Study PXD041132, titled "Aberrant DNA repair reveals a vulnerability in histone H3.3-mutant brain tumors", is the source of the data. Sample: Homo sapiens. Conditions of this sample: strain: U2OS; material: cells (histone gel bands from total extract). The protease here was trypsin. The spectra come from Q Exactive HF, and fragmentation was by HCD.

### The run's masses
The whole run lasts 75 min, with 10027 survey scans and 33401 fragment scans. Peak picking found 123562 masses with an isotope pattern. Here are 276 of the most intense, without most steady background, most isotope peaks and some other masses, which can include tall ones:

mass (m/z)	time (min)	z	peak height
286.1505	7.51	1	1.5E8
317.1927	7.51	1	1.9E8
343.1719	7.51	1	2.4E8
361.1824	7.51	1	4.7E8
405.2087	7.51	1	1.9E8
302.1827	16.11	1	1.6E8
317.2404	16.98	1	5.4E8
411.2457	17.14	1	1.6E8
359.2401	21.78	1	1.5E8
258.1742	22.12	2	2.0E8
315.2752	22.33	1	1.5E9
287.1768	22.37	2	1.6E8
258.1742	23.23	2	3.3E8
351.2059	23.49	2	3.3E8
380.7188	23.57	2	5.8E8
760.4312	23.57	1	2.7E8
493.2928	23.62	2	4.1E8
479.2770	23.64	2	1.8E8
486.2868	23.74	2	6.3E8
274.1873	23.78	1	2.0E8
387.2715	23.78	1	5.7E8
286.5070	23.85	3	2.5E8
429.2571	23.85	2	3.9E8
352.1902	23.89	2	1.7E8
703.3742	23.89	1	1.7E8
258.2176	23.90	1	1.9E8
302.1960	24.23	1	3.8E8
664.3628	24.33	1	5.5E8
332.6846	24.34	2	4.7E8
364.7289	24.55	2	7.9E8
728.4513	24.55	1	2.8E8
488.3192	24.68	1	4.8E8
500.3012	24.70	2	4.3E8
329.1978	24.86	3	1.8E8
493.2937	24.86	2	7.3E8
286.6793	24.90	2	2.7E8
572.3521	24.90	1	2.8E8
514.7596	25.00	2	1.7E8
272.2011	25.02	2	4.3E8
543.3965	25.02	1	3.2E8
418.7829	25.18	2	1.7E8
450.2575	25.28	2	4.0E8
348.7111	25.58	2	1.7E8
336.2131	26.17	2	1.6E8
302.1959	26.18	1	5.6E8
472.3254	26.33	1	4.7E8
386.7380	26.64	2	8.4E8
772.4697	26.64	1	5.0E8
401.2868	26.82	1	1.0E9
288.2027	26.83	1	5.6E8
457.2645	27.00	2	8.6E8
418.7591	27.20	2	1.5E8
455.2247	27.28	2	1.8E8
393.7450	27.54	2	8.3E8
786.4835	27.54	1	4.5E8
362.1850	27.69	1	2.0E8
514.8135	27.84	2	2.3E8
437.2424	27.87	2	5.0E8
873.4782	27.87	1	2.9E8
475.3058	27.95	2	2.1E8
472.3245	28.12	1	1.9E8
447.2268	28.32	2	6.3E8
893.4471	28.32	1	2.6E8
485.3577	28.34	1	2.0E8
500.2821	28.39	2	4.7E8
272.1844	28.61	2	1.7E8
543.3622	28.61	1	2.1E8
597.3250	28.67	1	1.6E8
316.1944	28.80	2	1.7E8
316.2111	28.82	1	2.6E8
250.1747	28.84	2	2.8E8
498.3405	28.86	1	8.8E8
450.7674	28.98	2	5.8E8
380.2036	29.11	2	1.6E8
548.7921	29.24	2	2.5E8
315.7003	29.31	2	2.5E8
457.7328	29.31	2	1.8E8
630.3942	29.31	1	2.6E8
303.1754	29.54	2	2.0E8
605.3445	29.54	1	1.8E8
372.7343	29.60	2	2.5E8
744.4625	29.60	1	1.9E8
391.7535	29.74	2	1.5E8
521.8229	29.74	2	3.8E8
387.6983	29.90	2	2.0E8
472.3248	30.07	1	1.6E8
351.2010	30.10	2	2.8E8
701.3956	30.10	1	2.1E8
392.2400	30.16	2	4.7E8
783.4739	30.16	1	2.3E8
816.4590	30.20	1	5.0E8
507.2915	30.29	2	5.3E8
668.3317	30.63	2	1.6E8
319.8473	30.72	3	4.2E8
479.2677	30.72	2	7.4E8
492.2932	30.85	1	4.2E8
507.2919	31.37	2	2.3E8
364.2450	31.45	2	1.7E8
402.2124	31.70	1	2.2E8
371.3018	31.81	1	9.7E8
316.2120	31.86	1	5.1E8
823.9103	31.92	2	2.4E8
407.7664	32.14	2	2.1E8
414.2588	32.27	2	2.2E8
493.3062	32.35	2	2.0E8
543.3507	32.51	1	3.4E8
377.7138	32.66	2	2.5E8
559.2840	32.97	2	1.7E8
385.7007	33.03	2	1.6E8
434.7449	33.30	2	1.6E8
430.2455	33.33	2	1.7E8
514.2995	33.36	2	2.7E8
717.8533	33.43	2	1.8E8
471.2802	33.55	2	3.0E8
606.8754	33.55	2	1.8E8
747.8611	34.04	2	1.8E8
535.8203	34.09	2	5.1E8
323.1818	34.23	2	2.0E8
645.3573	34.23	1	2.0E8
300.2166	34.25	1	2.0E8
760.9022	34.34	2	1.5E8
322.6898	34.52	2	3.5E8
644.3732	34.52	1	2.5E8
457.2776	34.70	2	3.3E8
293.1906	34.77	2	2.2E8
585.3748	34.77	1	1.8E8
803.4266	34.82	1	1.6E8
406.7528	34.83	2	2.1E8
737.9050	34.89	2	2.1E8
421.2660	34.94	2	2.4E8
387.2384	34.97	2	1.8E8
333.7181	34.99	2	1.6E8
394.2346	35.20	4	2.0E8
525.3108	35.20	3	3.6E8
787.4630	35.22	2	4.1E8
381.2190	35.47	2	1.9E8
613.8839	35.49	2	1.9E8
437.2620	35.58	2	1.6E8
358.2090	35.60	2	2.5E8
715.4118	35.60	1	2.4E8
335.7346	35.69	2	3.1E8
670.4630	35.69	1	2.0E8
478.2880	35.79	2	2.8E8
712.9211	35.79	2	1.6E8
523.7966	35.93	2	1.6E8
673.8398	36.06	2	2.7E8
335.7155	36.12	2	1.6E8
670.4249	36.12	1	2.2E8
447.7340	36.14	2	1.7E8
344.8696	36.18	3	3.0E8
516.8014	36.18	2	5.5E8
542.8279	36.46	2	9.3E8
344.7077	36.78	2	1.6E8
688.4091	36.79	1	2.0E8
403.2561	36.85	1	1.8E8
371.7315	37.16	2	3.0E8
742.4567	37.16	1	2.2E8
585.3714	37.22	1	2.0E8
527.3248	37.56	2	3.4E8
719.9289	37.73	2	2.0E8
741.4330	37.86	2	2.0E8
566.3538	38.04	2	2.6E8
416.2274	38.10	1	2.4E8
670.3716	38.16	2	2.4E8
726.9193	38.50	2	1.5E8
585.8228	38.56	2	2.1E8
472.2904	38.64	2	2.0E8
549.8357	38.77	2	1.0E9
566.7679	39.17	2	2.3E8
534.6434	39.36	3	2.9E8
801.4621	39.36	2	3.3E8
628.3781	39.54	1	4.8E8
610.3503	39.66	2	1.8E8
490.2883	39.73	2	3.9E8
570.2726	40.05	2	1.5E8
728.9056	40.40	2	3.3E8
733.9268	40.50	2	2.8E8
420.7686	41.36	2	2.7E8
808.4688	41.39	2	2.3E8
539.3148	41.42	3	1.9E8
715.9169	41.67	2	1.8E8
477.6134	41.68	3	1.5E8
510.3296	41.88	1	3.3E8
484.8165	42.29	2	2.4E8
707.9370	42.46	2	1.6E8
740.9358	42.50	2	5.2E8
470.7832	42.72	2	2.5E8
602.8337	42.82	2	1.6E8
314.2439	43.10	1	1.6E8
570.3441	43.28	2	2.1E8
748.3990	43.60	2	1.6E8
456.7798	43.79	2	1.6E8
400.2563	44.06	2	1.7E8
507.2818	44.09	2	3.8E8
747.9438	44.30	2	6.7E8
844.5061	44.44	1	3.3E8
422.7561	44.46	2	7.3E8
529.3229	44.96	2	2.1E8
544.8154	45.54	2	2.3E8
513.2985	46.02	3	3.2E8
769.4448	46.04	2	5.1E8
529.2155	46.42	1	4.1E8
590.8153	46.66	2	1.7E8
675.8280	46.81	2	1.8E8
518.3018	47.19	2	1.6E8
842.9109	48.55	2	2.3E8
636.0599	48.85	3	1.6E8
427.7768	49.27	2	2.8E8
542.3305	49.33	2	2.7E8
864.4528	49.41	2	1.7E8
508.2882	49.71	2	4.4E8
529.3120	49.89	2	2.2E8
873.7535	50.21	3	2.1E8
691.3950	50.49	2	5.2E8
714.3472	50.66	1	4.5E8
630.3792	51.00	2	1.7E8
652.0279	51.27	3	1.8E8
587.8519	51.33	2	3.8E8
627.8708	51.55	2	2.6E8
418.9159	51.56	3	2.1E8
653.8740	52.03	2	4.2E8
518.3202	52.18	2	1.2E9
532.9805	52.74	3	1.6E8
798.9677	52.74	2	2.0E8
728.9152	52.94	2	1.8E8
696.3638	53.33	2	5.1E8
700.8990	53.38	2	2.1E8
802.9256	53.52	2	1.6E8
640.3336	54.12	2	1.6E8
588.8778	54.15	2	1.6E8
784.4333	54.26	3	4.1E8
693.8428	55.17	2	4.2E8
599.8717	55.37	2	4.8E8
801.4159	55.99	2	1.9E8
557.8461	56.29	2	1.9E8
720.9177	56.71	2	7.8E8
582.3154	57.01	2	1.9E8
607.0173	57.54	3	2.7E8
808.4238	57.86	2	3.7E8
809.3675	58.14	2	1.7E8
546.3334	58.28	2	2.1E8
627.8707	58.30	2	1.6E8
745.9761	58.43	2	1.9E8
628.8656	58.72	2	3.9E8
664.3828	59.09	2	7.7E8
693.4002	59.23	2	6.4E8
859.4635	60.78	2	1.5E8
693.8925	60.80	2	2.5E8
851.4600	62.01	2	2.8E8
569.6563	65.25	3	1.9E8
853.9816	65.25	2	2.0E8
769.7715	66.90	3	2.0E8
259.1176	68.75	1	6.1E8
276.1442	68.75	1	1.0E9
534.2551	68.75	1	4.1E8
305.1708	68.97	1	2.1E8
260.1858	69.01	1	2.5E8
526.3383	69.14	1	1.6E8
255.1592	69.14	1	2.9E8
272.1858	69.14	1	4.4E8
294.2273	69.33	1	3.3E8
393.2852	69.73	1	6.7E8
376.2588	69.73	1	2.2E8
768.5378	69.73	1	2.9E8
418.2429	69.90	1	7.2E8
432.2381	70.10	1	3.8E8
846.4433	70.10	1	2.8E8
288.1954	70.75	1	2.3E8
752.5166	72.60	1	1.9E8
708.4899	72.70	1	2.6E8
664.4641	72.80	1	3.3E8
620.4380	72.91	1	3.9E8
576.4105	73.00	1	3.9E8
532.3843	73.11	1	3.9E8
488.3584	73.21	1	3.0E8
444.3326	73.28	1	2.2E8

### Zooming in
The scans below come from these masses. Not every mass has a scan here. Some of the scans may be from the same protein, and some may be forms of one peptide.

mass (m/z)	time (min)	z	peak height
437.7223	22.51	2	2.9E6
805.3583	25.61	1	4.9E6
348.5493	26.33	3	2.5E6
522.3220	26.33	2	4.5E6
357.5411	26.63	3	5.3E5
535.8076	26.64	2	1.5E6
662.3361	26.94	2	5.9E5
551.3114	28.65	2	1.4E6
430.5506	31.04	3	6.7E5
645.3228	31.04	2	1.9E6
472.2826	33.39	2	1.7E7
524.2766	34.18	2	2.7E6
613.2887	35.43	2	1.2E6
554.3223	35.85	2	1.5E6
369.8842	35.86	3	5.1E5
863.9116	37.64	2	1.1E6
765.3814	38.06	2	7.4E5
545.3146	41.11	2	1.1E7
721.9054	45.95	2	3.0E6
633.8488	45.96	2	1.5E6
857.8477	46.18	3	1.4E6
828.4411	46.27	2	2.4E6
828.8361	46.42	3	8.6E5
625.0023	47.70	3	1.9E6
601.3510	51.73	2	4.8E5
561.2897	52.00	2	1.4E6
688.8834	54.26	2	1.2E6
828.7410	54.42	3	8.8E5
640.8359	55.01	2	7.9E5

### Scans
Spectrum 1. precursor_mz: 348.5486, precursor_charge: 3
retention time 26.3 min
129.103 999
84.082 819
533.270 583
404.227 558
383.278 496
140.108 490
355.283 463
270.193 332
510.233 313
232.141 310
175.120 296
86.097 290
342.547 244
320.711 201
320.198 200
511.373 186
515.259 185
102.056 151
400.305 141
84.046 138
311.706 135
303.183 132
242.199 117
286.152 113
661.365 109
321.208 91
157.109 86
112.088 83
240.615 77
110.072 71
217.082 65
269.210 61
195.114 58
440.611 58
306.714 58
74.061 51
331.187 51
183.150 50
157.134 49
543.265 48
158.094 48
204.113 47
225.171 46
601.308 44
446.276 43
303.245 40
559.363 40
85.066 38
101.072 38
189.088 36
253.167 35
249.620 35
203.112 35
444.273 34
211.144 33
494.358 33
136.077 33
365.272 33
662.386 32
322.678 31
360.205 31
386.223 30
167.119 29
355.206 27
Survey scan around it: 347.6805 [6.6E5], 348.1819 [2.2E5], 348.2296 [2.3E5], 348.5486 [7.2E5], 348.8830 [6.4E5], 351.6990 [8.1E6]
Putative peptide: RIIKETQR
Probability correct: 0.99
Other possibilities: nothing close
Protein: Ubiquitin-conjugating enzyme E2 N (UBE2N, P61088) (or a close relative)
Peaks accounted for:
| m/z | ion |
|---|---|
| 84.082 | immonium K-NH3 |
| 533.270 | y4+ |
| 404.227 | y3+ |
| 383.278 | b3+ |
| 355.283 | a3+ |
| 270.193 | b2+ |
| 175.120 | y1+ |
| 86.097 | immonium L/I |
| 342.547 | p-H2O+++ |
| 320.711 | b5++ |
| 511.373 | b4+ |
| 515.259 | y4-H2O+ |
| 102.056 | immonium E |
| 84.046 | immonium E-H2O |
| 311.706 | b5-H2O++ |
| 242.199 | a2+ |
| 286.152 | y2-NH3+ |
| 661.365 | y5+ |
| 157.109 | y1-H2O+ |
| 112.088 | immonium R-NH3 |
| 74.061 | immonium T |
| 331.187 | y5++ |
| 158.094 | y1-NH3+ |
| 101.072 | immonium Q |
| 253.167 | b2-NH3+ |
| 444.273 | y7++ |
| 365.272 | b3-H2O+ |

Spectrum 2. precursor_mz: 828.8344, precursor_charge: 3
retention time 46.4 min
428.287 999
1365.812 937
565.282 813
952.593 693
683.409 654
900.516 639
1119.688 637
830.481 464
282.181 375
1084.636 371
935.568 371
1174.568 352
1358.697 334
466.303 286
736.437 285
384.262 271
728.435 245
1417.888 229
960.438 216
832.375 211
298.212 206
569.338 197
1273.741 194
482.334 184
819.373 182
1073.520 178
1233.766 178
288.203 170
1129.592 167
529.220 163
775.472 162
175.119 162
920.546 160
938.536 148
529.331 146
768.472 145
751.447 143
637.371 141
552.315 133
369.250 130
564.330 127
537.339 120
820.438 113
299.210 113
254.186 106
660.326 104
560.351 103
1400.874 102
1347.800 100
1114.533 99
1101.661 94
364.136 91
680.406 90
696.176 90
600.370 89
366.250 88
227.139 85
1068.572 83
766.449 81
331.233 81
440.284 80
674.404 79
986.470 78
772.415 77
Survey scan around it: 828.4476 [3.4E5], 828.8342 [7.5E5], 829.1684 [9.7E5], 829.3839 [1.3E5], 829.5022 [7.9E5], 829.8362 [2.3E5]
Putative peptide: MAGRLLGKALAAVSLSLALASVTIR via the M+2 peak
Probability correct: 0.25
Other possibilities: something unlisted [0.75]
Protein: ADP-ribose pyrophosphatase, mitochondrial (NUDT9, Q9BW91), if the peptide is right
Peaks accounted for:
| m/z | ion |
|---|---|
| 736.437 | y15++ |
| 288.203 | y2+ |
| 175.119 | y1+ |
| 1400.874 | y14+ |

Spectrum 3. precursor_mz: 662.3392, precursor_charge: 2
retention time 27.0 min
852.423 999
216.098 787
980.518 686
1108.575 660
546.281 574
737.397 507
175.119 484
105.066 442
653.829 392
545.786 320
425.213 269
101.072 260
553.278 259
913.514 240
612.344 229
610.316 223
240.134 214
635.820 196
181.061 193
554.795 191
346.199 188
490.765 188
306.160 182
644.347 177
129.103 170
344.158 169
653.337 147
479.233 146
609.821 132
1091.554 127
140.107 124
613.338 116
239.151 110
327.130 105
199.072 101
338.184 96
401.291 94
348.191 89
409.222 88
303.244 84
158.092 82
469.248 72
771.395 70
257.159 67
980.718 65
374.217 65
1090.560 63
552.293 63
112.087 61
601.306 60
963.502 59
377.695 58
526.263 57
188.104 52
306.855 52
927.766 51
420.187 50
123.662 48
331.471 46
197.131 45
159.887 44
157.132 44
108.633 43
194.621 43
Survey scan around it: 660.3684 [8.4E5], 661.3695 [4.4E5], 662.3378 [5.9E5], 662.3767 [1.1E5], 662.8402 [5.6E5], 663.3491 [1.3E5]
Putative peptide: SQQKDK[+56.0262]QSYR
Probability correct: 0.90
Other possibilities: nothing close
Protein: Bifunctional phosphoribosylaminoimidazole carboxylase/phosphoribosylaminoimidazole succinocarboxamide synthetase (PAICS, P22234)
Peaks accounted for:
| m/z | ion |
|---|---|
| 852.423 | y6+ |
| 216.098 | b2+ |
| 980.518 | y7+ |
| 1108.575 | y8+ |
| 546.281 | y8-NH3++ |
| 737.397 | y5+ |
| 175.119 | y1+ |
| 653.829 | p-NH3++ |
| 545.786 | y8-H2O++ |
| 425.213 | y3+ |
| 101.072 | immonium Q |
| 553.278 | y4+ |
| 610.316 | y9-NH3++ |
| 554.795 | y8++ |
| 490.765 | y7++ |
| 344.158 | b3+ |
| 653.337 | p-H2O++ |
| 609.821 | y9-H2O++ |
| 1091.554 | y8-NH3+ |
| 327.130 | b3-NH3+ |
| 199.072 | b2-NH3+ |
| 338.184 | y2+ |
| 158.092 | y1-NH3+ |
| 771.395 | b6+ |
| 257.159 | int(QK) |
| 1090.560 | y8-H2O+ |
| 112.087 | immonium R-NH3 |
| 963.502 | y7-NH3+ |
| 377.695 | b6-NH3++ |
| 188.104 | a2+ |

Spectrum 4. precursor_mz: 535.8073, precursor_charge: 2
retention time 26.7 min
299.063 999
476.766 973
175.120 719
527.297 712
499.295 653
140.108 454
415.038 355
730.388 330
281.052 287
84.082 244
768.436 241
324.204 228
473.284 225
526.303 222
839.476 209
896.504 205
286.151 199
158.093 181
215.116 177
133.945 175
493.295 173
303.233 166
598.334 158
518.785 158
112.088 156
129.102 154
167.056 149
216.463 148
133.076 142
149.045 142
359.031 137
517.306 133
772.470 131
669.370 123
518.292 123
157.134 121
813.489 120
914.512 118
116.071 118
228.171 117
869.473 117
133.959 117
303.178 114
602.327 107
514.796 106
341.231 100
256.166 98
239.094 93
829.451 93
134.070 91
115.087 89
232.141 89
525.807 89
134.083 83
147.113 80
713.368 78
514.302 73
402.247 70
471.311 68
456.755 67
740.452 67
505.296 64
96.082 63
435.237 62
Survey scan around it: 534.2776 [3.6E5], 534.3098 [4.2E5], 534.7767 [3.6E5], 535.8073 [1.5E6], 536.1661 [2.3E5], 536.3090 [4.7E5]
Putative peptide: K[+56.0262]RQEAVAGR
Probability correct: 0.90
Other possibilities: nothing close
Protein: TNF receptor-associated factor 2 (TRAF2, Q12933)
Peaks accounted for:
| m/z | ion |
|---|---|
| 175.120 | y1+ |
| 527.297 | p-NH3++ |
| 730.388 | y7+ |
| 768.436 | b6+ |
| 324.204 | b2-NH3+ |
| 473.284 | y5+ |
| 839.476 | b7+ |
| 896.504 | b8+ |
| 286.151 | y3-NH3+ |
| 158.093 | y1-NH3+ |
| 215.116 | y2-NH3+ |
| 598.334 | b4+ |
| 112.088 | immonium R-NH3 |
| 669.370 | b5+ |
| 157.134 | a1+ |
| 303.178 | y3+ |
| 602.327 | y6+ |
| 341.231 | b2+ |
| 232.141 | y2+ |
| 402.247 | y4+ |
| 435.237 | y8-NH3++ |

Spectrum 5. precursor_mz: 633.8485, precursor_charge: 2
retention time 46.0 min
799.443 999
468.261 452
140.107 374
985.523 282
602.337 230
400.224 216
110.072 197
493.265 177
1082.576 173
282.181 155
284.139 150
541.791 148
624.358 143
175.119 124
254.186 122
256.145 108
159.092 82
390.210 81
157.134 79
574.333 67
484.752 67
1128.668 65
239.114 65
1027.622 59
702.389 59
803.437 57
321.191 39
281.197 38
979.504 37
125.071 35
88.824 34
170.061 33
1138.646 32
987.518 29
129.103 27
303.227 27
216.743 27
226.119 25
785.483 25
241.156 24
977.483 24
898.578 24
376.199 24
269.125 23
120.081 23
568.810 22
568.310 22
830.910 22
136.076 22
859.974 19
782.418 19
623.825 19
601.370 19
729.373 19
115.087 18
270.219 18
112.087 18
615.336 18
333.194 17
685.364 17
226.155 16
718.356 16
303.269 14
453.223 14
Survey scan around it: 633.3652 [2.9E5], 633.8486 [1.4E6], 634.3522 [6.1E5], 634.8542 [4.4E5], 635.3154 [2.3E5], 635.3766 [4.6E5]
Putative peptide: K[+56.0262]PWPQK[+56.0262]GTGR
Probability correct: 0.90
Other possibilities: nothing close
Protein: Large ribosomal subunit protein uL4m (MRPL4, Q9BYD3)
Peaks accounted for:
| m/z | ion |
|---|---|
| 799.443 | y7+ |
| 468.261 | b3+ |
| 985.523 | y8+ |
| 400.224 | y7++ |
| 493.265 | y8++ |
| 1082.576 | y9+ |
| 282.181 | b2+ |
| 284.139 | int(PW) |
| 541.791 | y9++ |
| 175.119 | y1+ |
| 254.186 | a2+ |
| 256.145 | int(PW-CO) |
| 159.092 | immonium W |
| 390.210 | y4+ |
| 157.134 | a1+ |
| 574.333 | y5+ |
| 484.752 | y8-NH3++ |
| 702.389 | y6+ |
| 226.119 | int(PQ) |
| 568.310 | int(PQK[+56.0262]GT) |
| 782.418 | y7-NH3+ |
| 112.087 | immonium R-NH3 |
| 685.364 | y6-NH3+ |

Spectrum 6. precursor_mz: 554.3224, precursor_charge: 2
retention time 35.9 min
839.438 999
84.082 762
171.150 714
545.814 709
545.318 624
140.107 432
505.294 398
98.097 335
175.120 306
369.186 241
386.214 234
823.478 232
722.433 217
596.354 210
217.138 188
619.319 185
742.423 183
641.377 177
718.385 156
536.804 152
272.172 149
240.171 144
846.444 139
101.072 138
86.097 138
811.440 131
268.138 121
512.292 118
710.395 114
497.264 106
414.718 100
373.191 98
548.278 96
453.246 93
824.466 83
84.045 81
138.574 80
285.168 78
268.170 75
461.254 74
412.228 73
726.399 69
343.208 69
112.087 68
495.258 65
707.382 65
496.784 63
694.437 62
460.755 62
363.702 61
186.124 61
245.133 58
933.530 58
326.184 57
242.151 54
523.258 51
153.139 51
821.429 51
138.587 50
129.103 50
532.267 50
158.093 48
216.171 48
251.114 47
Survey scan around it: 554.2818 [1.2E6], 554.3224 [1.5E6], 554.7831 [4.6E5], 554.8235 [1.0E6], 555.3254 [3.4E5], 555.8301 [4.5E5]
Putative peptide: QRINPLPGGR
Probability correct: 0.99
Other possibilities: nothing close
Protein: Cell cycle and apoptosis regulator protein 2 (CCAR2, Q8N163)
Peaks accounted for:
| m/z | ion |
|---|---|
| 545.814 | p-NH3++ |
| 545.318 | p-H2O++ |
| 175.120 | y1+ |
| 369.186 | y4-NH3+ |
| 386.214 | y4+ |
| 823.478 | y8+ |
| 722.433 | b6+ |
| 596.354 | y6+ |
| 101.072 | a1+ |
| 86.097 | immonium L/I |
| 268.138 | b2-NH3+ |
| 512.292 | b4+ |
| 710.395 | y7+ |
| 84.045 | immonium Q-NH3 |
| 285.168 | b2+ |
| 112.087 | immonium R-NH3 |
| 694.437 | a6+ |
| 933.530 | b9+ |
| 158.093 | y1-NH3+ |

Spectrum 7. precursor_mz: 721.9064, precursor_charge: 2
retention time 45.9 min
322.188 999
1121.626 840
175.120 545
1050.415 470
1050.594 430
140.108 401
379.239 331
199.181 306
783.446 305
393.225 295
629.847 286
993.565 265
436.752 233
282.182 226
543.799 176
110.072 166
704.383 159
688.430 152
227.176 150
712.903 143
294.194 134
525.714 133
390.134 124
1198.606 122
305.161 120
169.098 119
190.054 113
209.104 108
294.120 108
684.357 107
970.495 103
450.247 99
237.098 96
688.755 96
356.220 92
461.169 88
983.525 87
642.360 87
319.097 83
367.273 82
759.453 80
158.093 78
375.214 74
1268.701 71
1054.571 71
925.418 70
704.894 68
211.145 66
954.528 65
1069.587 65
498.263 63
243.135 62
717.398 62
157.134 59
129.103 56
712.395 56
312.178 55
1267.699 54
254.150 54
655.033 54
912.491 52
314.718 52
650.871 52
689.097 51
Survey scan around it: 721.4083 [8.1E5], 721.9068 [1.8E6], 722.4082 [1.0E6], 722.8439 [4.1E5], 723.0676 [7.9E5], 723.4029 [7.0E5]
Putative peptide: K[+56.0262]HAGPIVSVWHR
Probability correct: 0.90
Other possibilities: nothing close
Protein: Regulation of nuclear pre-mRNA domain-containing protein 1B (RPRD1B, Q9NQG5)
Peaks accounted for:
| m/z | ion |
|---|---|
| 322.188 | b2+ |
| 1121.626 | y10+ |
| 175.120 | y1+ |
| 1050.594 | y9+ |
| 393.225 | b3+ |
| 629.847 | y11++ |
| 993.565 | y8+ |
| 110.072 | immonium H |
| 712.903 | p-H2O++ |
| 294.194 | a2+ |
| 305.161 | b2-NH3+ |
| 209.104 | int(HA) |
| 684.357 | y5+ |
| 450.247 | b4+ |
| 759.453 | b7+ |
| 158.093 | y1-NH3+ |
| 375.214 | b3-H2O+ |
| 1268.701 | b11+ |
| 211.145 | int(PI) |
| 498.263 | y3+ |
| 157.134 | a1+ |
| 312.178 | y2+ |

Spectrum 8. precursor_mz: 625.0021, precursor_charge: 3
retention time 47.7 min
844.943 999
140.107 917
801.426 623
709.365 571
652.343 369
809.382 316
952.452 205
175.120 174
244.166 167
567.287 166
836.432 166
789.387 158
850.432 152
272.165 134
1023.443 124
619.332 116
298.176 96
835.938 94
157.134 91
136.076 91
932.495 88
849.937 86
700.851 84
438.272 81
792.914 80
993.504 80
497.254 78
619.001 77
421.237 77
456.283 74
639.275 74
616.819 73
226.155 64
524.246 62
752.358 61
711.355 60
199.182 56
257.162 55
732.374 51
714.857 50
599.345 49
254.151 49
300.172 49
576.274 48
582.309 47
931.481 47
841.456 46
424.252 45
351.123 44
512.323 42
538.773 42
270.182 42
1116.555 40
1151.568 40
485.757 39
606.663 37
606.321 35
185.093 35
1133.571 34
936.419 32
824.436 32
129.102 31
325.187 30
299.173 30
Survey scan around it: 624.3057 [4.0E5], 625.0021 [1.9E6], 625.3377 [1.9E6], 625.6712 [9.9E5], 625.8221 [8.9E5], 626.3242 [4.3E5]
Putative peptide: K[+56.0262]SK[+56.0262]NGLYEIENGRPR
Probability correct: 0.85
Other possibilities: something unlisted [0.15]
Protein: ADP-ribose pyrophosphatase, mitochondrial (NUDT9, Q9BW91)
Peaks accounted for:
| m/z | ion |
|---|---|
| 844.943 | y14++ |
| 801.426 | b13++ |
| 709.365 | y12++ |
| 652.343 | y11++ |
| 175.120 | y1+ |
| 244.166 | a2+ |
| 567.287 | y9++ |
| 836.432 | y14-NH3++ |
| 850.432 | b14++ 13C |
| 272.165 | b2+ |
| 619.332 | p-NH3+++ |
| 835.938 | y14-H2O++ |
| 157.134 | a1+ |
| 136.076 | immonium Y |
| 849.937 | b14++ |
| 700.851 | y12-NH3++ |
| 438.272 | b3-H2O+ |
| 792.914 | b13-NH3++ |
| 619.001 | p-H2O+++ |
| 421.237 | y7++ |
| 456.283 | b3+ |
| 711.355 | y6-NH3+ |
| 714.857 | b12-NH3++ |
| 599.345 | y5+ |
| 254.151 | b2-H2O+ |
| 300.172 | y5++ |
| 582.309 | y5-NH3+ |
| 841.456 | y7+ |
| 1116.555 | y9-NH3+ |
| 485.757 | y8++ |
| 1133.571 | y9+ |
| 824.436 | y7-NH3+ |
| 299.173 | int(K[+56.0262]N) |

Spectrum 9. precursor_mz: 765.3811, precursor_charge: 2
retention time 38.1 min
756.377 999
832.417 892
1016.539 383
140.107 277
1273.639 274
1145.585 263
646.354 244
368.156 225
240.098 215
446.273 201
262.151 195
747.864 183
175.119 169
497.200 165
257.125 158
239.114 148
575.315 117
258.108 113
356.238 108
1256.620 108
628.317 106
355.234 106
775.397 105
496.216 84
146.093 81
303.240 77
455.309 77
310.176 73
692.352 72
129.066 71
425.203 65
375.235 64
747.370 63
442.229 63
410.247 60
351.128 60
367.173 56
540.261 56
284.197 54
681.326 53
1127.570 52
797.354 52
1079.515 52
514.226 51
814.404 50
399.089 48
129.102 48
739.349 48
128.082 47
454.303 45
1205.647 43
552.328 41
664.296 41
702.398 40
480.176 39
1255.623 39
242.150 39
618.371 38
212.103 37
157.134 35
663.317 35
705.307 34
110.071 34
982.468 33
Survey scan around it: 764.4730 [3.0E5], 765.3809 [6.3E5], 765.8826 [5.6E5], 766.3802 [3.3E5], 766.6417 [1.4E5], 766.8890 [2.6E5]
Putative peptide: QQQEK[+56.0262]GEAEALSR
Probability correct: 0.90
Other possibilities: nothing close
Protein: Partner of Y14 and mago (PYM1, Q9BRP8)
Peaks accounted for:
| m/z | ion |
|---|---|
| 756.377 | p-H2O++ |
| 832.417 | y8+ |
| 1016.539 | y9+ |
| 1273.639 | y11+ |
| 1145.585 | y10+ |
| 646.354 | y6+ |
| 368.156 | b3-NH3+ |
| 240.098 | b2-NH3+ |
| 446.273 | y4+ |
| 262.151 | y2+ |
| 175.119 | y1+ |
| 497.200 | b4-NH3+ |
| 257.125 | b2+ |
| 239.114 | b2-H2O+ |
| 575.315 | y5+ |
| 258.108 | int(QE) |
| 1256.620 | y11-NH3+ |
| 628.317 | y11-H2O++ |
| 775.397 | y7+ |
| 496.216 | b4-H2O+ |
| 692.352 | y12-H2O++ |
| 375.235 | y3+ |
| 442.229 | int(QEK[+56.0262]) |
| 367.173 | b3-H2O+ |
| 681.326 | b5-NH3+ |
| 1127.570 | y10-H2O+ |
| 514.226 | b4+ |
| 814.404 | y8-H2O+ |
| 1255.623 | y11-H2O+ |
| 242.150 | int(K[+56.0262]G) |

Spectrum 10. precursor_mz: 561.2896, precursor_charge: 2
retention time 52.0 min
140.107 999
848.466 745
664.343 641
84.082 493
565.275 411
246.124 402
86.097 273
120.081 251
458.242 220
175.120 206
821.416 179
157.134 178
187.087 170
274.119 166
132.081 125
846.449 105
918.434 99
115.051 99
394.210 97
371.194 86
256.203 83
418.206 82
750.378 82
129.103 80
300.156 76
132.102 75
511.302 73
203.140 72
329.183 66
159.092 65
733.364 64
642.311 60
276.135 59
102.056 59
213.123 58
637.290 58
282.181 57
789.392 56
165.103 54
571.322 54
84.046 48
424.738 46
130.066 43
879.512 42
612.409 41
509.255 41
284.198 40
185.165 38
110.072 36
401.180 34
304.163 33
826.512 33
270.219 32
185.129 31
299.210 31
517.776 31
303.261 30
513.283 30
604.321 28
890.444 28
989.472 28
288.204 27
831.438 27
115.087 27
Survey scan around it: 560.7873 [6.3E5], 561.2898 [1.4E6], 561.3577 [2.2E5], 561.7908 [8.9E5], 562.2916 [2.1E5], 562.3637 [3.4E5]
Putative peptide: SWK[+56.0262]VFNER
Probability correct: 0.90
Other possibilities: nothing close
Protein: Protein MIX23 (MIX23, Q4VC31)
Peaks accounted for:
| m/z | ion |
|---|---|
| 848.466 | y6+ |
| 664.343 | y5+ |
| 565.275 | y4+ |
| 246.124 | a2+ |
| 120.081 | immonium F |
| 458.242 | b3+ |
| 175.120 | y1+ |
| 274.119 | b2+ |
| 256.203 | int(K[+56.0262]V-CO) |
| 418.206 | y3+ |
| 159.092 | immonium W |
| 102.056 | immonium E |
| 84.046 | immonium E-H2O |
| 424.738 | y6++ |
| 284.198 | int(K[+56.0262]V) |
| 401.180 | y3-NH3+ |
| 304.163 | y2+ |
| 517.776 | y7++ |
| 831.438 | y6-NH3+ |

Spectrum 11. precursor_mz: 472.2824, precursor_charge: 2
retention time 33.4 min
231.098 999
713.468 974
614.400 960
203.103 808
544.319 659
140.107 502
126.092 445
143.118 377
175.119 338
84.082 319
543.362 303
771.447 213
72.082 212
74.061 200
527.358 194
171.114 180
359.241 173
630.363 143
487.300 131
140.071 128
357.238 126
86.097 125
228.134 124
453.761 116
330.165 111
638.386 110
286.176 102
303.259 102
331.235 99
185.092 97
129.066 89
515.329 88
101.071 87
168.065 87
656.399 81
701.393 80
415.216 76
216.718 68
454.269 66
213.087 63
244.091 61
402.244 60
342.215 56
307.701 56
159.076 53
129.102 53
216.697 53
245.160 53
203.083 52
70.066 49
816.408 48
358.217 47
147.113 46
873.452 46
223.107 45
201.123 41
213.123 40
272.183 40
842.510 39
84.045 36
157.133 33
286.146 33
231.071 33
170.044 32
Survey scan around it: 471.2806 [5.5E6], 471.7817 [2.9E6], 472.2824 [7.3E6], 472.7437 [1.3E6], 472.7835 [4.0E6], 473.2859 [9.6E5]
Putative peptide: TEVAK[+56.0262]K[+56.0262]R
Probability correct: 0.90
Other possibilities: nothing close
Protein: Putative RNA-binding protein Luc7-like 2 (LUC7L2, Q9Y383)
Peaks accounted for:
| m/z | ion |
|---|---|
| 231.098 | b2+ |
| 713.468 | y5+ |
| 614.400 | y4+ |
| 203.103 | a2+ |
| 143.118 | int(VA-CO) |
| 175.119 | y1+ |
| 543.362 | y3+ |
| 72.082 | immonium V |
| 74.061 | a1+ |
| 171.114 | int(VA) |
| 359.241 | y2+ |
| 357.238 | y5++ |
| 330.165 | b3+ |
| 213.087 | b2-H2O+ |
| 342.215 | y2-NH3+ |
| 307.701 | y4++ |
| 842.510 | y6+ |
| 84.045 | immonium E-H2O |

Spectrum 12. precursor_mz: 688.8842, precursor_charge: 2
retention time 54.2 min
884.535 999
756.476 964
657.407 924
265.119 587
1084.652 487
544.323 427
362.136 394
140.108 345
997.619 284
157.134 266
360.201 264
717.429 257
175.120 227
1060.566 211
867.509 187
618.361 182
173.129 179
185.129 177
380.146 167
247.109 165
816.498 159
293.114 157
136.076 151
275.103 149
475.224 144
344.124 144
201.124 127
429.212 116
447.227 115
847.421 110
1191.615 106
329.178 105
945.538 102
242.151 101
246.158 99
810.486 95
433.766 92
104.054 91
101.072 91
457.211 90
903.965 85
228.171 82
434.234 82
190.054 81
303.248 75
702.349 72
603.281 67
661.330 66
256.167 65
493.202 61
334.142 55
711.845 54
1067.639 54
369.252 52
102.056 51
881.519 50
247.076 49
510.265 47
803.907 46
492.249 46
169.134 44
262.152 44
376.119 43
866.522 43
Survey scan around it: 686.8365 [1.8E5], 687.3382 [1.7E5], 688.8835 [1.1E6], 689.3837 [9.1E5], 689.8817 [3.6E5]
Putative peptide: EYSLQVLK[+56.0262]NAR
Probability correct: 0.90
Other possibilities: nothing close
Protein: Serine hydroxymethyltransferase, mitochondrial (SHMT2, P34897)
Peaks accounted for:
| m/z | ion |
|---|---|
| 884.535 | y7+ |
| 756.476 | y6+ |
| 657.407 | y5+ |
| 265.119 | a2+ |
| 1084.652 | y9+ |
| 544.323 | y4+ |
| 362.136 | b3-H2O+ |
| 997.619 | y8+ |
| 360.201 | y3+ |
| 175.120 | y1+ |
| 867.509 | y7-NH3+ |
| 173.129 | int(SL-CO) |
| 380.146 | b3+ |
| 293.114 | b2+ |
| 136.076 | immonium Y |
| 275.103 | b2-H2O+ |
| 475.224 | b4-H2O+ |
| 201.124 | int(SL) |
| 242.151 | int(LQ) |
| 246.158 | y2+ |
| 101.072 | immonium Q |
| 702.349 | b6-H2O+ |
| 603.281 | b5-H2O+ |
| 102.056 | a1+ |
| 492.249 | int(YSLQ) |

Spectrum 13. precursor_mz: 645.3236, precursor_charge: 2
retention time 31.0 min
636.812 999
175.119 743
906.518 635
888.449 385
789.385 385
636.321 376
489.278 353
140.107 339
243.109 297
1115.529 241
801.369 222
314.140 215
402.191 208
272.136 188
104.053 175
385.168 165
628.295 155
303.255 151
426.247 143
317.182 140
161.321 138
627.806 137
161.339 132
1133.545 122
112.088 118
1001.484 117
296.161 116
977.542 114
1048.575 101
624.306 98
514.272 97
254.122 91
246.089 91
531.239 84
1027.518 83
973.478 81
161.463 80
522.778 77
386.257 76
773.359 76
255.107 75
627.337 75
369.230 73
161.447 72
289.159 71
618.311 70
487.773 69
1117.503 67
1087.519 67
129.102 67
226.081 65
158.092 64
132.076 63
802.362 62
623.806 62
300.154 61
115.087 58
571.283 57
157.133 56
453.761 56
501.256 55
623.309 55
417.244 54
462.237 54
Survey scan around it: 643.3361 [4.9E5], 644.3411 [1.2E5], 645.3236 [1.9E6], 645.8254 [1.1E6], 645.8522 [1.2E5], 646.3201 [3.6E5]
Putative peptide: MNRVGNESLNR
Probability correct: 0.99
Other possibilities: nothing close
Protein: DNA-directed RNA polymerase I subunit RPA49 (POLR1E, Q9GZS1)
Peaks accounted for:
| m/z | ion |
|---|---|
| 636.812 | p-NH3++ |
| 175.119 | y1+ |
| 888.449 | y8+ |
| 789.385 | y7+ |
| 636.321 | p-H2O++ |
| 489.278 | y4+ |
| 1115.529 | b10+ |
| 801.369 | b7+ |
| 402.191 | b3+ |
| 272.136 | y2-NH3+ |
| 104.053 | immonium M |
| 385.168 | b3-NH3+ |
| 112.088 | immonium R-NH3 |
| 1001.484 | b9+ |
| 514.272 | y9-NH3++ |
| 246.089 | b2+ |
| 1027.518 | y9-NH3+ |
| 522.778 | y9++ |
| 289.159 | y2+ |
| 618.311 | y5+ |
| 158.092 | y1-NH3+ |
| 571.283 | y10-NH3++ |
| 501.256 | b4+ |

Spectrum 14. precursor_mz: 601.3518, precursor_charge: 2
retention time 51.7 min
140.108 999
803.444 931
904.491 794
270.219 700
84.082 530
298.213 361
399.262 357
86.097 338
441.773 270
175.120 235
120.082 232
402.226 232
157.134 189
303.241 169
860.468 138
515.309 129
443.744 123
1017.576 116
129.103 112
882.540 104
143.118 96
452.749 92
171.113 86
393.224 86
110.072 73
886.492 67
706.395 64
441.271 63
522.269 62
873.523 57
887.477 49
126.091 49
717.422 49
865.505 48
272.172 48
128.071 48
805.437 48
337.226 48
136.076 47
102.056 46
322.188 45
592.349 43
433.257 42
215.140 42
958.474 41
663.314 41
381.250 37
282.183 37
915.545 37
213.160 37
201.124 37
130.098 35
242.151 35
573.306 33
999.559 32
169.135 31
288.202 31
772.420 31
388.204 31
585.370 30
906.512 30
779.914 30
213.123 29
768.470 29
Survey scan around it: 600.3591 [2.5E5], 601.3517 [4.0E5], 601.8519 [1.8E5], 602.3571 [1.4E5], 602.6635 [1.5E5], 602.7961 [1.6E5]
Putative peptide: K[+56.0262]LTPK[+56.0262]EAFR
Probability correct: 0.90
Other possibilities: nothing close
Protein: U4/U6.U5 tri-snRNP-associated protein 1 (SART1, O43290)
Peaks accounted for:
| m/z | ion |
|---|---|
| 803.444 | y6+ |
| 904.491 | y7+ |
| 270.219 | a2+ |
| 298.213 | b2+ |
| 399.262 | b3+ |
| 86.097 | immonium L/I |
| 175.120 | y1+ |
| 120.082 | immonium F |
| 402.226 | y6++ |
| 157.134 | a1+ |
| 443.744 | y7-H2O++ |
| 1017.576 | y8+ |
| 452.749 | y7++ |
| 393.224 | y3+ |
| 706.395 | y5+ |
| 522.269 | y4+ |
| 102.056 | immonium E |
| 322.188 | y2+ |
| 592.349 | p-H2O++ |
| 215.140 | int(LT) |
| 381.250 | b3-H2O+ |
| 282.183 | int(PK[+56.0262]) |
| 999.559 | y8-H2O+ |

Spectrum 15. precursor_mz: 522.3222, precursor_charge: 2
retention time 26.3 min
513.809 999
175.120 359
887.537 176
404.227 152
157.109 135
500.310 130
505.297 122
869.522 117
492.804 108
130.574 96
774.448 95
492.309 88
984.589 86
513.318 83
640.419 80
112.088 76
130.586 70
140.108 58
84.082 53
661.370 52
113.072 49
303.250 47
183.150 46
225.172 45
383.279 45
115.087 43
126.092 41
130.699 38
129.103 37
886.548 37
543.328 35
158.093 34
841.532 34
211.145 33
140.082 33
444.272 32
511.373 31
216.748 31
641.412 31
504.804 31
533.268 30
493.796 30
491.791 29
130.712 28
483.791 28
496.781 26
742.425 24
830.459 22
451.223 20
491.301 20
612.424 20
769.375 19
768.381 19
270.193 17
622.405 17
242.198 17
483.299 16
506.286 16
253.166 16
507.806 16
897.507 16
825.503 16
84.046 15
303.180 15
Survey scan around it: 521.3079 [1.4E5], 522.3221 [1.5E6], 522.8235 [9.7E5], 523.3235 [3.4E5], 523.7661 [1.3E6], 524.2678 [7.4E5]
The same neutral mass as scan 1, at another charge and at about the same time. Shared peaks include scan 1's b2+, b3+, b4+, y1+, y3+, y4+, y5+ and y7++.
Putative peptide: RIIKETQR
Probability correct: 0.99
Other possibilities: nothing close
Protein: Ubiquitin-conjugating enzyme E2 N (UBE2N, P61088) (or a close relative)
Peaks accounted for:
| m/z | ion |
|---|---|
| 513.809 | p-NH3++ |
| 175.120 | y1+ |
| 887.537 | y7+ |
| 404.227 | y3+ |
| 157.109 | y1-H2O+ |
| 869.522 | b7+ |
| 774.448 | y6+ |
| 513.318 | p-H2O++ |
| 640.419 | b5+ |
| 112.088 | immonium R-NH3 |
| 84.082 | immonium K-NH3 |
| 661.370 | y5+ |
| 383.279 | b3+ |
| 158.093 | y1-NH3+ |
| 841.532 | a7+ |
| 444.272 | y7++ |
| 511.373 | b4+ |
| 533.268 | y4+ |
| 612.424 | a5+ |
| 270.193 | b2+ |
| 622.405 | b5-H2O+ |
| 242.198 | a2+ |
| 253.166 | b2-NH3+ |
| 84.046 | immonium E-H2O |
| 303.180 | y2+ |

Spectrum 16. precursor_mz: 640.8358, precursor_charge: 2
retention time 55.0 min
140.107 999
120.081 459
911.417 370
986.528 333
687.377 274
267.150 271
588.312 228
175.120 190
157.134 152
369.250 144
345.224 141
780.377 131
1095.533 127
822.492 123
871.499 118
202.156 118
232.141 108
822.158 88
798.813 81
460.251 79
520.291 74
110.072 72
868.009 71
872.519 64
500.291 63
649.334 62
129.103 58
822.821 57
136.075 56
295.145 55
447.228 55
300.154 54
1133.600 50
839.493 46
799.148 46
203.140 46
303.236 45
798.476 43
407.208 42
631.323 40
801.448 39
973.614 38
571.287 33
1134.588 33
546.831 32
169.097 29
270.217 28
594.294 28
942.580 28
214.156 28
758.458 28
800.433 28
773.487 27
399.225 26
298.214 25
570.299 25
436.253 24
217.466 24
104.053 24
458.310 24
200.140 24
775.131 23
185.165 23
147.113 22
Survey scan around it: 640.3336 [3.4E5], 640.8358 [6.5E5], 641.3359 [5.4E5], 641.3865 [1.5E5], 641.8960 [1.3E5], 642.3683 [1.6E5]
Putative peptide: FFDK[+56.0262]VQDLGR
Probability correct: 0.90
Other possibilities: nothing close
Protein: Adhesion G protein-coupled receptor E5 (ADGRE5, P48960) (or a close relative)
Peaks accounted for:
| m/z | ion |
|---|---|
| 120.081 | immonium F |
| 986.528 | y8+ |
| 687.377 | y6+ |
| 267.150 | a2+ |
| 588.312 | y5+ |
| 175.120 | y1+ |
| 345.224 | y3+ |
| 871.499 | y7+ |
| 232.141 | y2+ |
| 460.251 | y4+ |
| 295.145 | b2+ |
| 1133.600 | y9+ |
| 571.287 | y5-NH3+ |
| 594.294 | b4+ |
| 399.225 | int(DK[+56.0262]V) |
| 570.299 | y5-H2O+ |
| 436.253 | y7++ |

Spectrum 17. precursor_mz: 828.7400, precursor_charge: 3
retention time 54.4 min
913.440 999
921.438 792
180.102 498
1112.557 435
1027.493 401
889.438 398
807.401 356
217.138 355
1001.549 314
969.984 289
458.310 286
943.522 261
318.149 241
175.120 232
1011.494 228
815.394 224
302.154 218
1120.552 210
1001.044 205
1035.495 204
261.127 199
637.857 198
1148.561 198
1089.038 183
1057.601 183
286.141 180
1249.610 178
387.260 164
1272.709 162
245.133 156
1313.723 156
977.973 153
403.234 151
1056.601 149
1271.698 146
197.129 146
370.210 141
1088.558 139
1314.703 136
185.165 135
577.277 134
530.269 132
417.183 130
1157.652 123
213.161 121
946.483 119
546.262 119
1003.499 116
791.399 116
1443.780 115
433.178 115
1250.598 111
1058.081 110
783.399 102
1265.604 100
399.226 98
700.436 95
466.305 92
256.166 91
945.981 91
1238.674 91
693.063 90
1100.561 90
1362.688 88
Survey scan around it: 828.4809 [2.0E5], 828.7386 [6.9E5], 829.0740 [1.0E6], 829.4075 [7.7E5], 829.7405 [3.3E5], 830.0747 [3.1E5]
Putative peptide: IM[+15.9949]GLDLPDGGHLTHGYMSDVK[+56.0262]R
Probability correct: 0.85
Other possibilities: something unlisted [0.15]
Protein: Serine hydroxymethyltransferase, mitochondrial (SHMT2, P34897)
Peaks accounted for:
| m/z | ion |
|---|---|
| 913.440 | y16++ |
| 1112.557 | y20++ |
| 1027.493 | y18++ |
| 807.401 | y14++ |
| 969.984 | y17++ |
| 458.310 | y3+ |
| 318.149 | b3+ |
| 175.120 | y1+ |
| 1011.494 | y8+ |
| 261.127 | b2+ |
| 1148.561 | y9+ |
| 286.141 | int(GLD) |
| 1249.610 | y10+ |
| 197.129 | b2-CH4SO+ |
| 577.277 | int(PDGGHL) |
| 546.262 | b5+ |
| 791.399 | y6+ |
| 433.178 | int(M[+15.9949]GLD) |
| 399.226 | int(DVK[+56.0262]) |
| 1362.688 | y11+ |

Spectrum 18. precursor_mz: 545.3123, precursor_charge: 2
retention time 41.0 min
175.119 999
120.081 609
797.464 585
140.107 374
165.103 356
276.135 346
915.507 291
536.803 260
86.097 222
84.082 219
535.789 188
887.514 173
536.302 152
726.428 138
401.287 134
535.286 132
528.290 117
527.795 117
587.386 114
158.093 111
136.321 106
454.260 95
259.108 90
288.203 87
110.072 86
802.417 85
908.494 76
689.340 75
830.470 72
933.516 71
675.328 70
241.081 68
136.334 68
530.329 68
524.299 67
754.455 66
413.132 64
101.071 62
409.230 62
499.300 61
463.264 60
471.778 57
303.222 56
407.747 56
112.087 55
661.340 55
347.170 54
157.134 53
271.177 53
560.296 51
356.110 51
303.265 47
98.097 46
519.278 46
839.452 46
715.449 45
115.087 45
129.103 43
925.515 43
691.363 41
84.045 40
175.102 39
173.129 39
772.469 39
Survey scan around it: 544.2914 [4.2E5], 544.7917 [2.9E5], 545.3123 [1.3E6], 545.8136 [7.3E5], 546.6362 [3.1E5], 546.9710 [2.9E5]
Putative peptide: FQAGRELLR
Probability correct: 0.99
Other possibilities: nothing close
Protein: Secernin-2 (SCRN2, Q96FV2)
Peaks accounted for:
| m/z | ion |
|---|---|
| 175.119 | y1+ |
| 120.081 | immonium F |
| 797.464 | y7-NH3+ |
| 276.135 | b2+ |
| 915.507 | b8+ |
| 536.803 | p-NH3++ |
| 86.097 | immonium L/I |
| 887.514 | a8+ |
| 536.302 | p-H2O++ |
| 726.428 | y6-NH3+ |
| 401.287 | y3+ |
| 158.093 | y1-NH3+ |
| 259.108 | b2-NH3+ |
| 288.203 | y2+ |
| 802.417 | b7+ |
| 689.340 | b6+ |
| 530.329 | y4+ |
| 101.071 | immonium Q |
| 463.264 | y8-NH3++ |
| 471.778 | y8++ |
| 407.747 | y7++ |
| 112.087 | immonium R-NH3 |
| 661.340 | a6+ |
| 347.170 | b3+ |
| 271.177 | y2-NH3+ |
| 560.296 | b5+ |
| 925.515 | y8-NH3+ |
| 84.045 | immonium E-H2O |

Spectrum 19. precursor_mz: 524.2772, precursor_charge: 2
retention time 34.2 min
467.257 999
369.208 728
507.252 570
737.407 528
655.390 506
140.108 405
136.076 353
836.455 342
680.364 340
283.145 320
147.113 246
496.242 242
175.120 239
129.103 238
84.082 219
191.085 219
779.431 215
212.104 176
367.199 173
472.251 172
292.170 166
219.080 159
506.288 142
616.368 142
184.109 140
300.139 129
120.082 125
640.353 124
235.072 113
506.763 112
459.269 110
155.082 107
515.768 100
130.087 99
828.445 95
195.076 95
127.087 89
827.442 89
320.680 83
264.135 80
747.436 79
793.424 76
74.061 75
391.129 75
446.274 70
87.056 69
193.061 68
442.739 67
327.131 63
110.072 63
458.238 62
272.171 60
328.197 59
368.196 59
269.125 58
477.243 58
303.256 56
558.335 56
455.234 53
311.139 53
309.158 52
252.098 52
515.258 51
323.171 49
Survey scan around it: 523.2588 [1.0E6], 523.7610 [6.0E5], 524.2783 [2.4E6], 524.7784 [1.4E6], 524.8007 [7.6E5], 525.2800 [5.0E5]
Putative peptide: NPGVK[+56.0262]EGYK
Probability correct: 0.90
Other possibilities: nothing close
Protein: Bifunctional phosphoribosylaminoimidazole carboxylase/phosphoribosylaminoimidazole succinocarboxamide synthetase (PAICS, P22234)
Peaks accounted for:
| m/z | ion |
|---|---|
| 467.257 | y8++ |
| 136.076 | immonium Y |
| 836.455 | y7+ |
| 680.364 | y5+ |
| 147.113 | y1+ |
| 496.242 | y4+ |
| 129.103 | y1-H2O+ |
| 84.082 | immonium K-NH3 |
| 779.431 | y6+ |
| 212.104 | b2+ |
| 367.199 | y3+ |
| 184.109 | a2+ |
| 515.768 | p-NH3++ |
| 130.087 | y1-NH3+ |
| 195.076 | b2-NH3+ |
| 87.056 | a1+ |
| 368.196 | b4+ |
| 269.125 | b3+ |
| 252.098 | b3-NH3+ |

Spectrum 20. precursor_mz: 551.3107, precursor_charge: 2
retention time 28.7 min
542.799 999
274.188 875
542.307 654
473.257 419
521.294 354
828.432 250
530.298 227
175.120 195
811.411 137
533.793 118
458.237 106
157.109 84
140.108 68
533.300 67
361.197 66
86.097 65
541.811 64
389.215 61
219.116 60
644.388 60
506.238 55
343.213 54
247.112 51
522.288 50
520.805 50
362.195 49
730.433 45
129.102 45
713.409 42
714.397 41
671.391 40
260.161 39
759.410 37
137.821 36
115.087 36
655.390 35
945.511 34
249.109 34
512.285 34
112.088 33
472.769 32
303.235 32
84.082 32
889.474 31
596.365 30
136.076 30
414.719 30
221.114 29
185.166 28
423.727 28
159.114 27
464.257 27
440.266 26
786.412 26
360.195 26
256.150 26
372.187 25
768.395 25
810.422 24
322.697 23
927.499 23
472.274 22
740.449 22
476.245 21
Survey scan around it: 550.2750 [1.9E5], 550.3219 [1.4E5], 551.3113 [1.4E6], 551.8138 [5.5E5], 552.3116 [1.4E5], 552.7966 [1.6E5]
Putative peptide: SVRDVRDVR
Probability correct: 0.98
Other possibilities: nothing close
Protein: Nuclear receptor coactivator 5 (NCOA5, Q9HCD5)
Peaks accounted for:
| m/z | ion |
|---|---|
| 542.799 | p-NH3++ |
| 274.188 | y2+ |
| 542.307 | p-H2O++ |
| 828.432 | b7+ |
| 175.120 | y1+ |
| 811.411 | b7-NH3+ |
| 458.237 | b4+ |
| 157.109 | y1-H2O+ |
| 389.215 | y3+ |
| 644.388 | y5+ |
| 343.213 | b3+ |
| 713.409 | b6+ |
| 759.410 | y6+ |
| 112.088 | immonium R-NH3 |
| 414.719 | b7++ |
| 159.114 | a2+ |
| 464.257 | b8++ |
| 372.187 | y3-NH3+ |
| 810.422 | b7-H2O+ |
| 322.697 | y5++ |
| 927.499 | b8+ |

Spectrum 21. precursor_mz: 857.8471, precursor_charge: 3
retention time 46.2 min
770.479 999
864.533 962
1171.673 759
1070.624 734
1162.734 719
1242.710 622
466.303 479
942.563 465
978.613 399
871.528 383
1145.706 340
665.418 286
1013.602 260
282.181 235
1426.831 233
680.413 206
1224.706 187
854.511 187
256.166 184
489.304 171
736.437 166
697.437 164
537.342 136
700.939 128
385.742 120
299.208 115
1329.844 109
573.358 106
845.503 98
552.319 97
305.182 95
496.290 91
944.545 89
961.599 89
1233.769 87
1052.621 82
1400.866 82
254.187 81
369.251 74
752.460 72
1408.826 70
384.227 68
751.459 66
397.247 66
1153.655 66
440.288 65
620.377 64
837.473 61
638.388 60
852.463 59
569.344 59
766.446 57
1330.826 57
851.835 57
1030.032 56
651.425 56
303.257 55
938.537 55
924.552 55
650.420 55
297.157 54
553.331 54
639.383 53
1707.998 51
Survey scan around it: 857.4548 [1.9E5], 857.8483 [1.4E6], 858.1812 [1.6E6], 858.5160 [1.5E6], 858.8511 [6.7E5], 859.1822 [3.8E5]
Putative peptide: unassigned

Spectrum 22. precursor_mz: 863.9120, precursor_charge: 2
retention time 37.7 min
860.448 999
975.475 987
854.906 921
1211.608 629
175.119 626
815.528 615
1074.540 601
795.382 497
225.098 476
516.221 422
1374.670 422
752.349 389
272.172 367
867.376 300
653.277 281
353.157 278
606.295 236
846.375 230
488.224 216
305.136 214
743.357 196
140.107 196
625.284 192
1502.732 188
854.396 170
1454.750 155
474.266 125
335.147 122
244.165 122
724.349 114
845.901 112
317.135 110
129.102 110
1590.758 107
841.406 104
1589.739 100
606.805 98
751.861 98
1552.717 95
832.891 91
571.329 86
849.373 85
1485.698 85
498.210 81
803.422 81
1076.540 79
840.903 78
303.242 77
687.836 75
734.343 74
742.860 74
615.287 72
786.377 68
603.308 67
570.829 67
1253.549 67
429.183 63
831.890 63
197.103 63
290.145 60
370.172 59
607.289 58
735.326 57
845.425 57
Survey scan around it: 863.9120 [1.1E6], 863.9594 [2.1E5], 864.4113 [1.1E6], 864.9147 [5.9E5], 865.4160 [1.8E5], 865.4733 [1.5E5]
Putative peptide: HSQYHVDGSLEK[+56.0262]DR
Probability correct: 0.90
Other possibilities: nothing close
Protein: Serine/threonine-protein phosphatase PGAM5, mitochondrial (PGAM5, Q96HS1)
Peaks accounted for:
| m/z | ion |
|---|---|
| 860.448 | y7+ |
| 975.475 | y8+ |
| 854.906 | p-H2O++ |
| 1211.608 | y10+ |
| 175.119 | y1+ |
| 1074.540 | y9+ |
| 795.382 | y13++ |
| 225.098 | b2+ |
| 516.221 | b4+ |
| 1374.670 | y11+ |
| 752.349 | b6+ |
| 867.376 | b7+ |
| 653.277 | b5+ |
| 353.157 | b3+ |
| 606.295 | y10++ |
| 488.224 | a4+ |
| 743.357 | y12-NH3++ |
| 625.284 | a5+ |
| 1502.732 | y12+ |
| 474.266 | y3+ |
| 335.147 | b3-H2O+ |
| 724.349 | a6+ |
| 1589.739 | y13+ |
| 751.861 | y12++ |
| 1552.717 | b13+ |
| 849.373 | b7-H2O+ |
| 1485.698 | y12-NH3+ |
| 498.210 | b4-H2O+ |
| 803.422 | y6+ |
| 687.836 | y11++ |
| 734.343 | b6-H2O+ |
| 742.860 | y12-H2O++ |
| 786.377 | y13-H2O++ |
| 603.308 | y4+ |
| 1253.549 | b11+ |
| 197.103 | a2+ |
| 290.145 | y2+ |
| 735.326 | b6-NH3+ |

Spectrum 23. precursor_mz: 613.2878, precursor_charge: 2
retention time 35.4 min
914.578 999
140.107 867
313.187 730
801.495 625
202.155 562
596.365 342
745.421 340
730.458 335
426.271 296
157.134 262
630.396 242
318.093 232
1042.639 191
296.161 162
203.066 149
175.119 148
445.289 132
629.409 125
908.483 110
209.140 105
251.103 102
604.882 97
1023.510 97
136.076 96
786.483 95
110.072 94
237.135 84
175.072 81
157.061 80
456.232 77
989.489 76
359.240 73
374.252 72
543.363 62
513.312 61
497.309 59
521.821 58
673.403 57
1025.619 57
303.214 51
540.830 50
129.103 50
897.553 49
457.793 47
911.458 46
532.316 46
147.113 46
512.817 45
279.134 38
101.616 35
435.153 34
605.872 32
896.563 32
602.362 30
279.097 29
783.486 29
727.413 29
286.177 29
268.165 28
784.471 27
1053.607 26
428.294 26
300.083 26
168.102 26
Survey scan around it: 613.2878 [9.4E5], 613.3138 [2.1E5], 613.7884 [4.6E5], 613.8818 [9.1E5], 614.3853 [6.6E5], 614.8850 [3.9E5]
Putative peptide: SDDYDSK[+56.0262]K[+56.0262]R
Probability correct: 0.90
Other possibilities: nothing close
Protein: Cell cycle and apoptosis regulator protein 2 (CCAR2, Q8N163)
Peaks accounted for:
| m/z | ion |
|---|---|
| 745.421 | y5+ |
| 630.396 | y4+ |
| 318.093 | b3+ |
| 203.066 | b2+ |
| 175.119 | y1+ |
| 908.483 | y6+ |
| 1023.510 | y7+ |
| 136.076 | immonium Y |
| 175.072 | a2+ |
| 359.240 | y2+ |
| 543.363 | y3+ |
| 727.413 | y5-H2O+ |
| 300.083 | b3-H2O+ |

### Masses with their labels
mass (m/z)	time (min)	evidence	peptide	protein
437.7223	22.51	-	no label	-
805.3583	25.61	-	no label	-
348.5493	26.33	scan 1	RIIKETQR	UBE2N (or a close relative)
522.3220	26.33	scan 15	RIIKETQR	UBE2N (or a close relative)
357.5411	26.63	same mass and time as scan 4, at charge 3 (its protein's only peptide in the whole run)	K[+56.0262]RQEAVAGR	TRAF2 (rests on one peptide)
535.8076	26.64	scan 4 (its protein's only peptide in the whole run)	K[+56.0262]RQEAVAGR	TRAF2 (rests on one peptide)
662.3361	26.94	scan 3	SQQKDK[+56.0262]QSYR	PAICS
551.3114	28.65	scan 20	SVRDVRDVR	NCOA5
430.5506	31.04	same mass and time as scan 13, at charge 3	MNRVGNESLNR	POLR1E
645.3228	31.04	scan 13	MNRVGNESLNR	POLR1E
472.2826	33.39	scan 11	TEVAK[+56.0262]K[+56.0262]R	LUC7L2
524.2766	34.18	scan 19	NPGVK[+56.0262]EGYK	PAICS
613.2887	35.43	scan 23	SDDYDSK[+56.0262]K[+56.0262]R	CCAR2
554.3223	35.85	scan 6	QRINPLPGGR	CCAR2
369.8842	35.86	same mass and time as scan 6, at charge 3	QRINPLPGGR	CCAR2
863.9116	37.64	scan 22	HSQYHVDGSLEK[+56.0262]DR	PGAM5
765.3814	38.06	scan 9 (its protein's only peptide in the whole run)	QQQEK[+56.0262]GEAEALSR	PYM1 (rests on one peptide)
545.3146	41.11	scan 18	FQAGRELLR	SCRN2
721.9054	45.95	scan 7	K[+56.0262]HAGPIVSVWHR	RPRD1B
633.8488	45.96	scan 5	K[+56.0262]PWPQK[+56.0262]GTGR	MRPL4
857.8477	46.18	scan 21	no label	-
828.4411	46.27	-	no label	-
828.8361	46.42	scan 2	MAGRLLGKALAAVSLSLALASVTIR via the M+2 peak (only a guess)	NUDT9, if the peptide is right
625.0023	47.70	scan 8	K[+56.0262]SK[+56.0262]NGLYEIENGRPR	NUDT9
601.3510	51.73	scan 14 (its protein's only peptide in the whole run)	K[+56.0262]LTPK[+56.0262]EAFR	SART1 (rests on one peptide)
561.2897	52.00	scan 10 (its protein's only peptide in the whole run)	SWK[+56.0262]VFNER	MIX23 (rests on one peptide)
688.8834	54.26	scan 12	EYSLQVLK[+56.0262]NAR	SHMT2
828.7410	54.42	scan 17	IM[+15.9949]GLDLPDGGHLTHGYMSDVK[+56.0262]R	SHMT2
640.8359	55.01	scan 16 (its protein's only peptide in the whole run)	FFDK[+56.0262]VQDLGR	ADGRE5 (or a close relative) (rests on one peptide)

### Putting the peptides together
- Scans 3 and 19: 2 peptides of Bifunctional phosphoribosylaminoimidazole carboxylase/phosphoribosylaminoimidazole succinocarboxamide synthetase (PAICS, P22234). These scans cover residues 112-120 and 223-232 of its 425 residues.
- Scans 6 and 23: 2 peptides of Cell cycle and apoptosis regulator protein 2 (CCAR2, Q8N163). These scans cover residues 7-16 and 195-203 of its 923 residues.
- Scans 12 and 17: 2 peptides of Serine hydroxymethyltransferase, mitochondrial (SHMT2, P34897). These scans cover residues 161-182 and 349-359 of its 504 residues.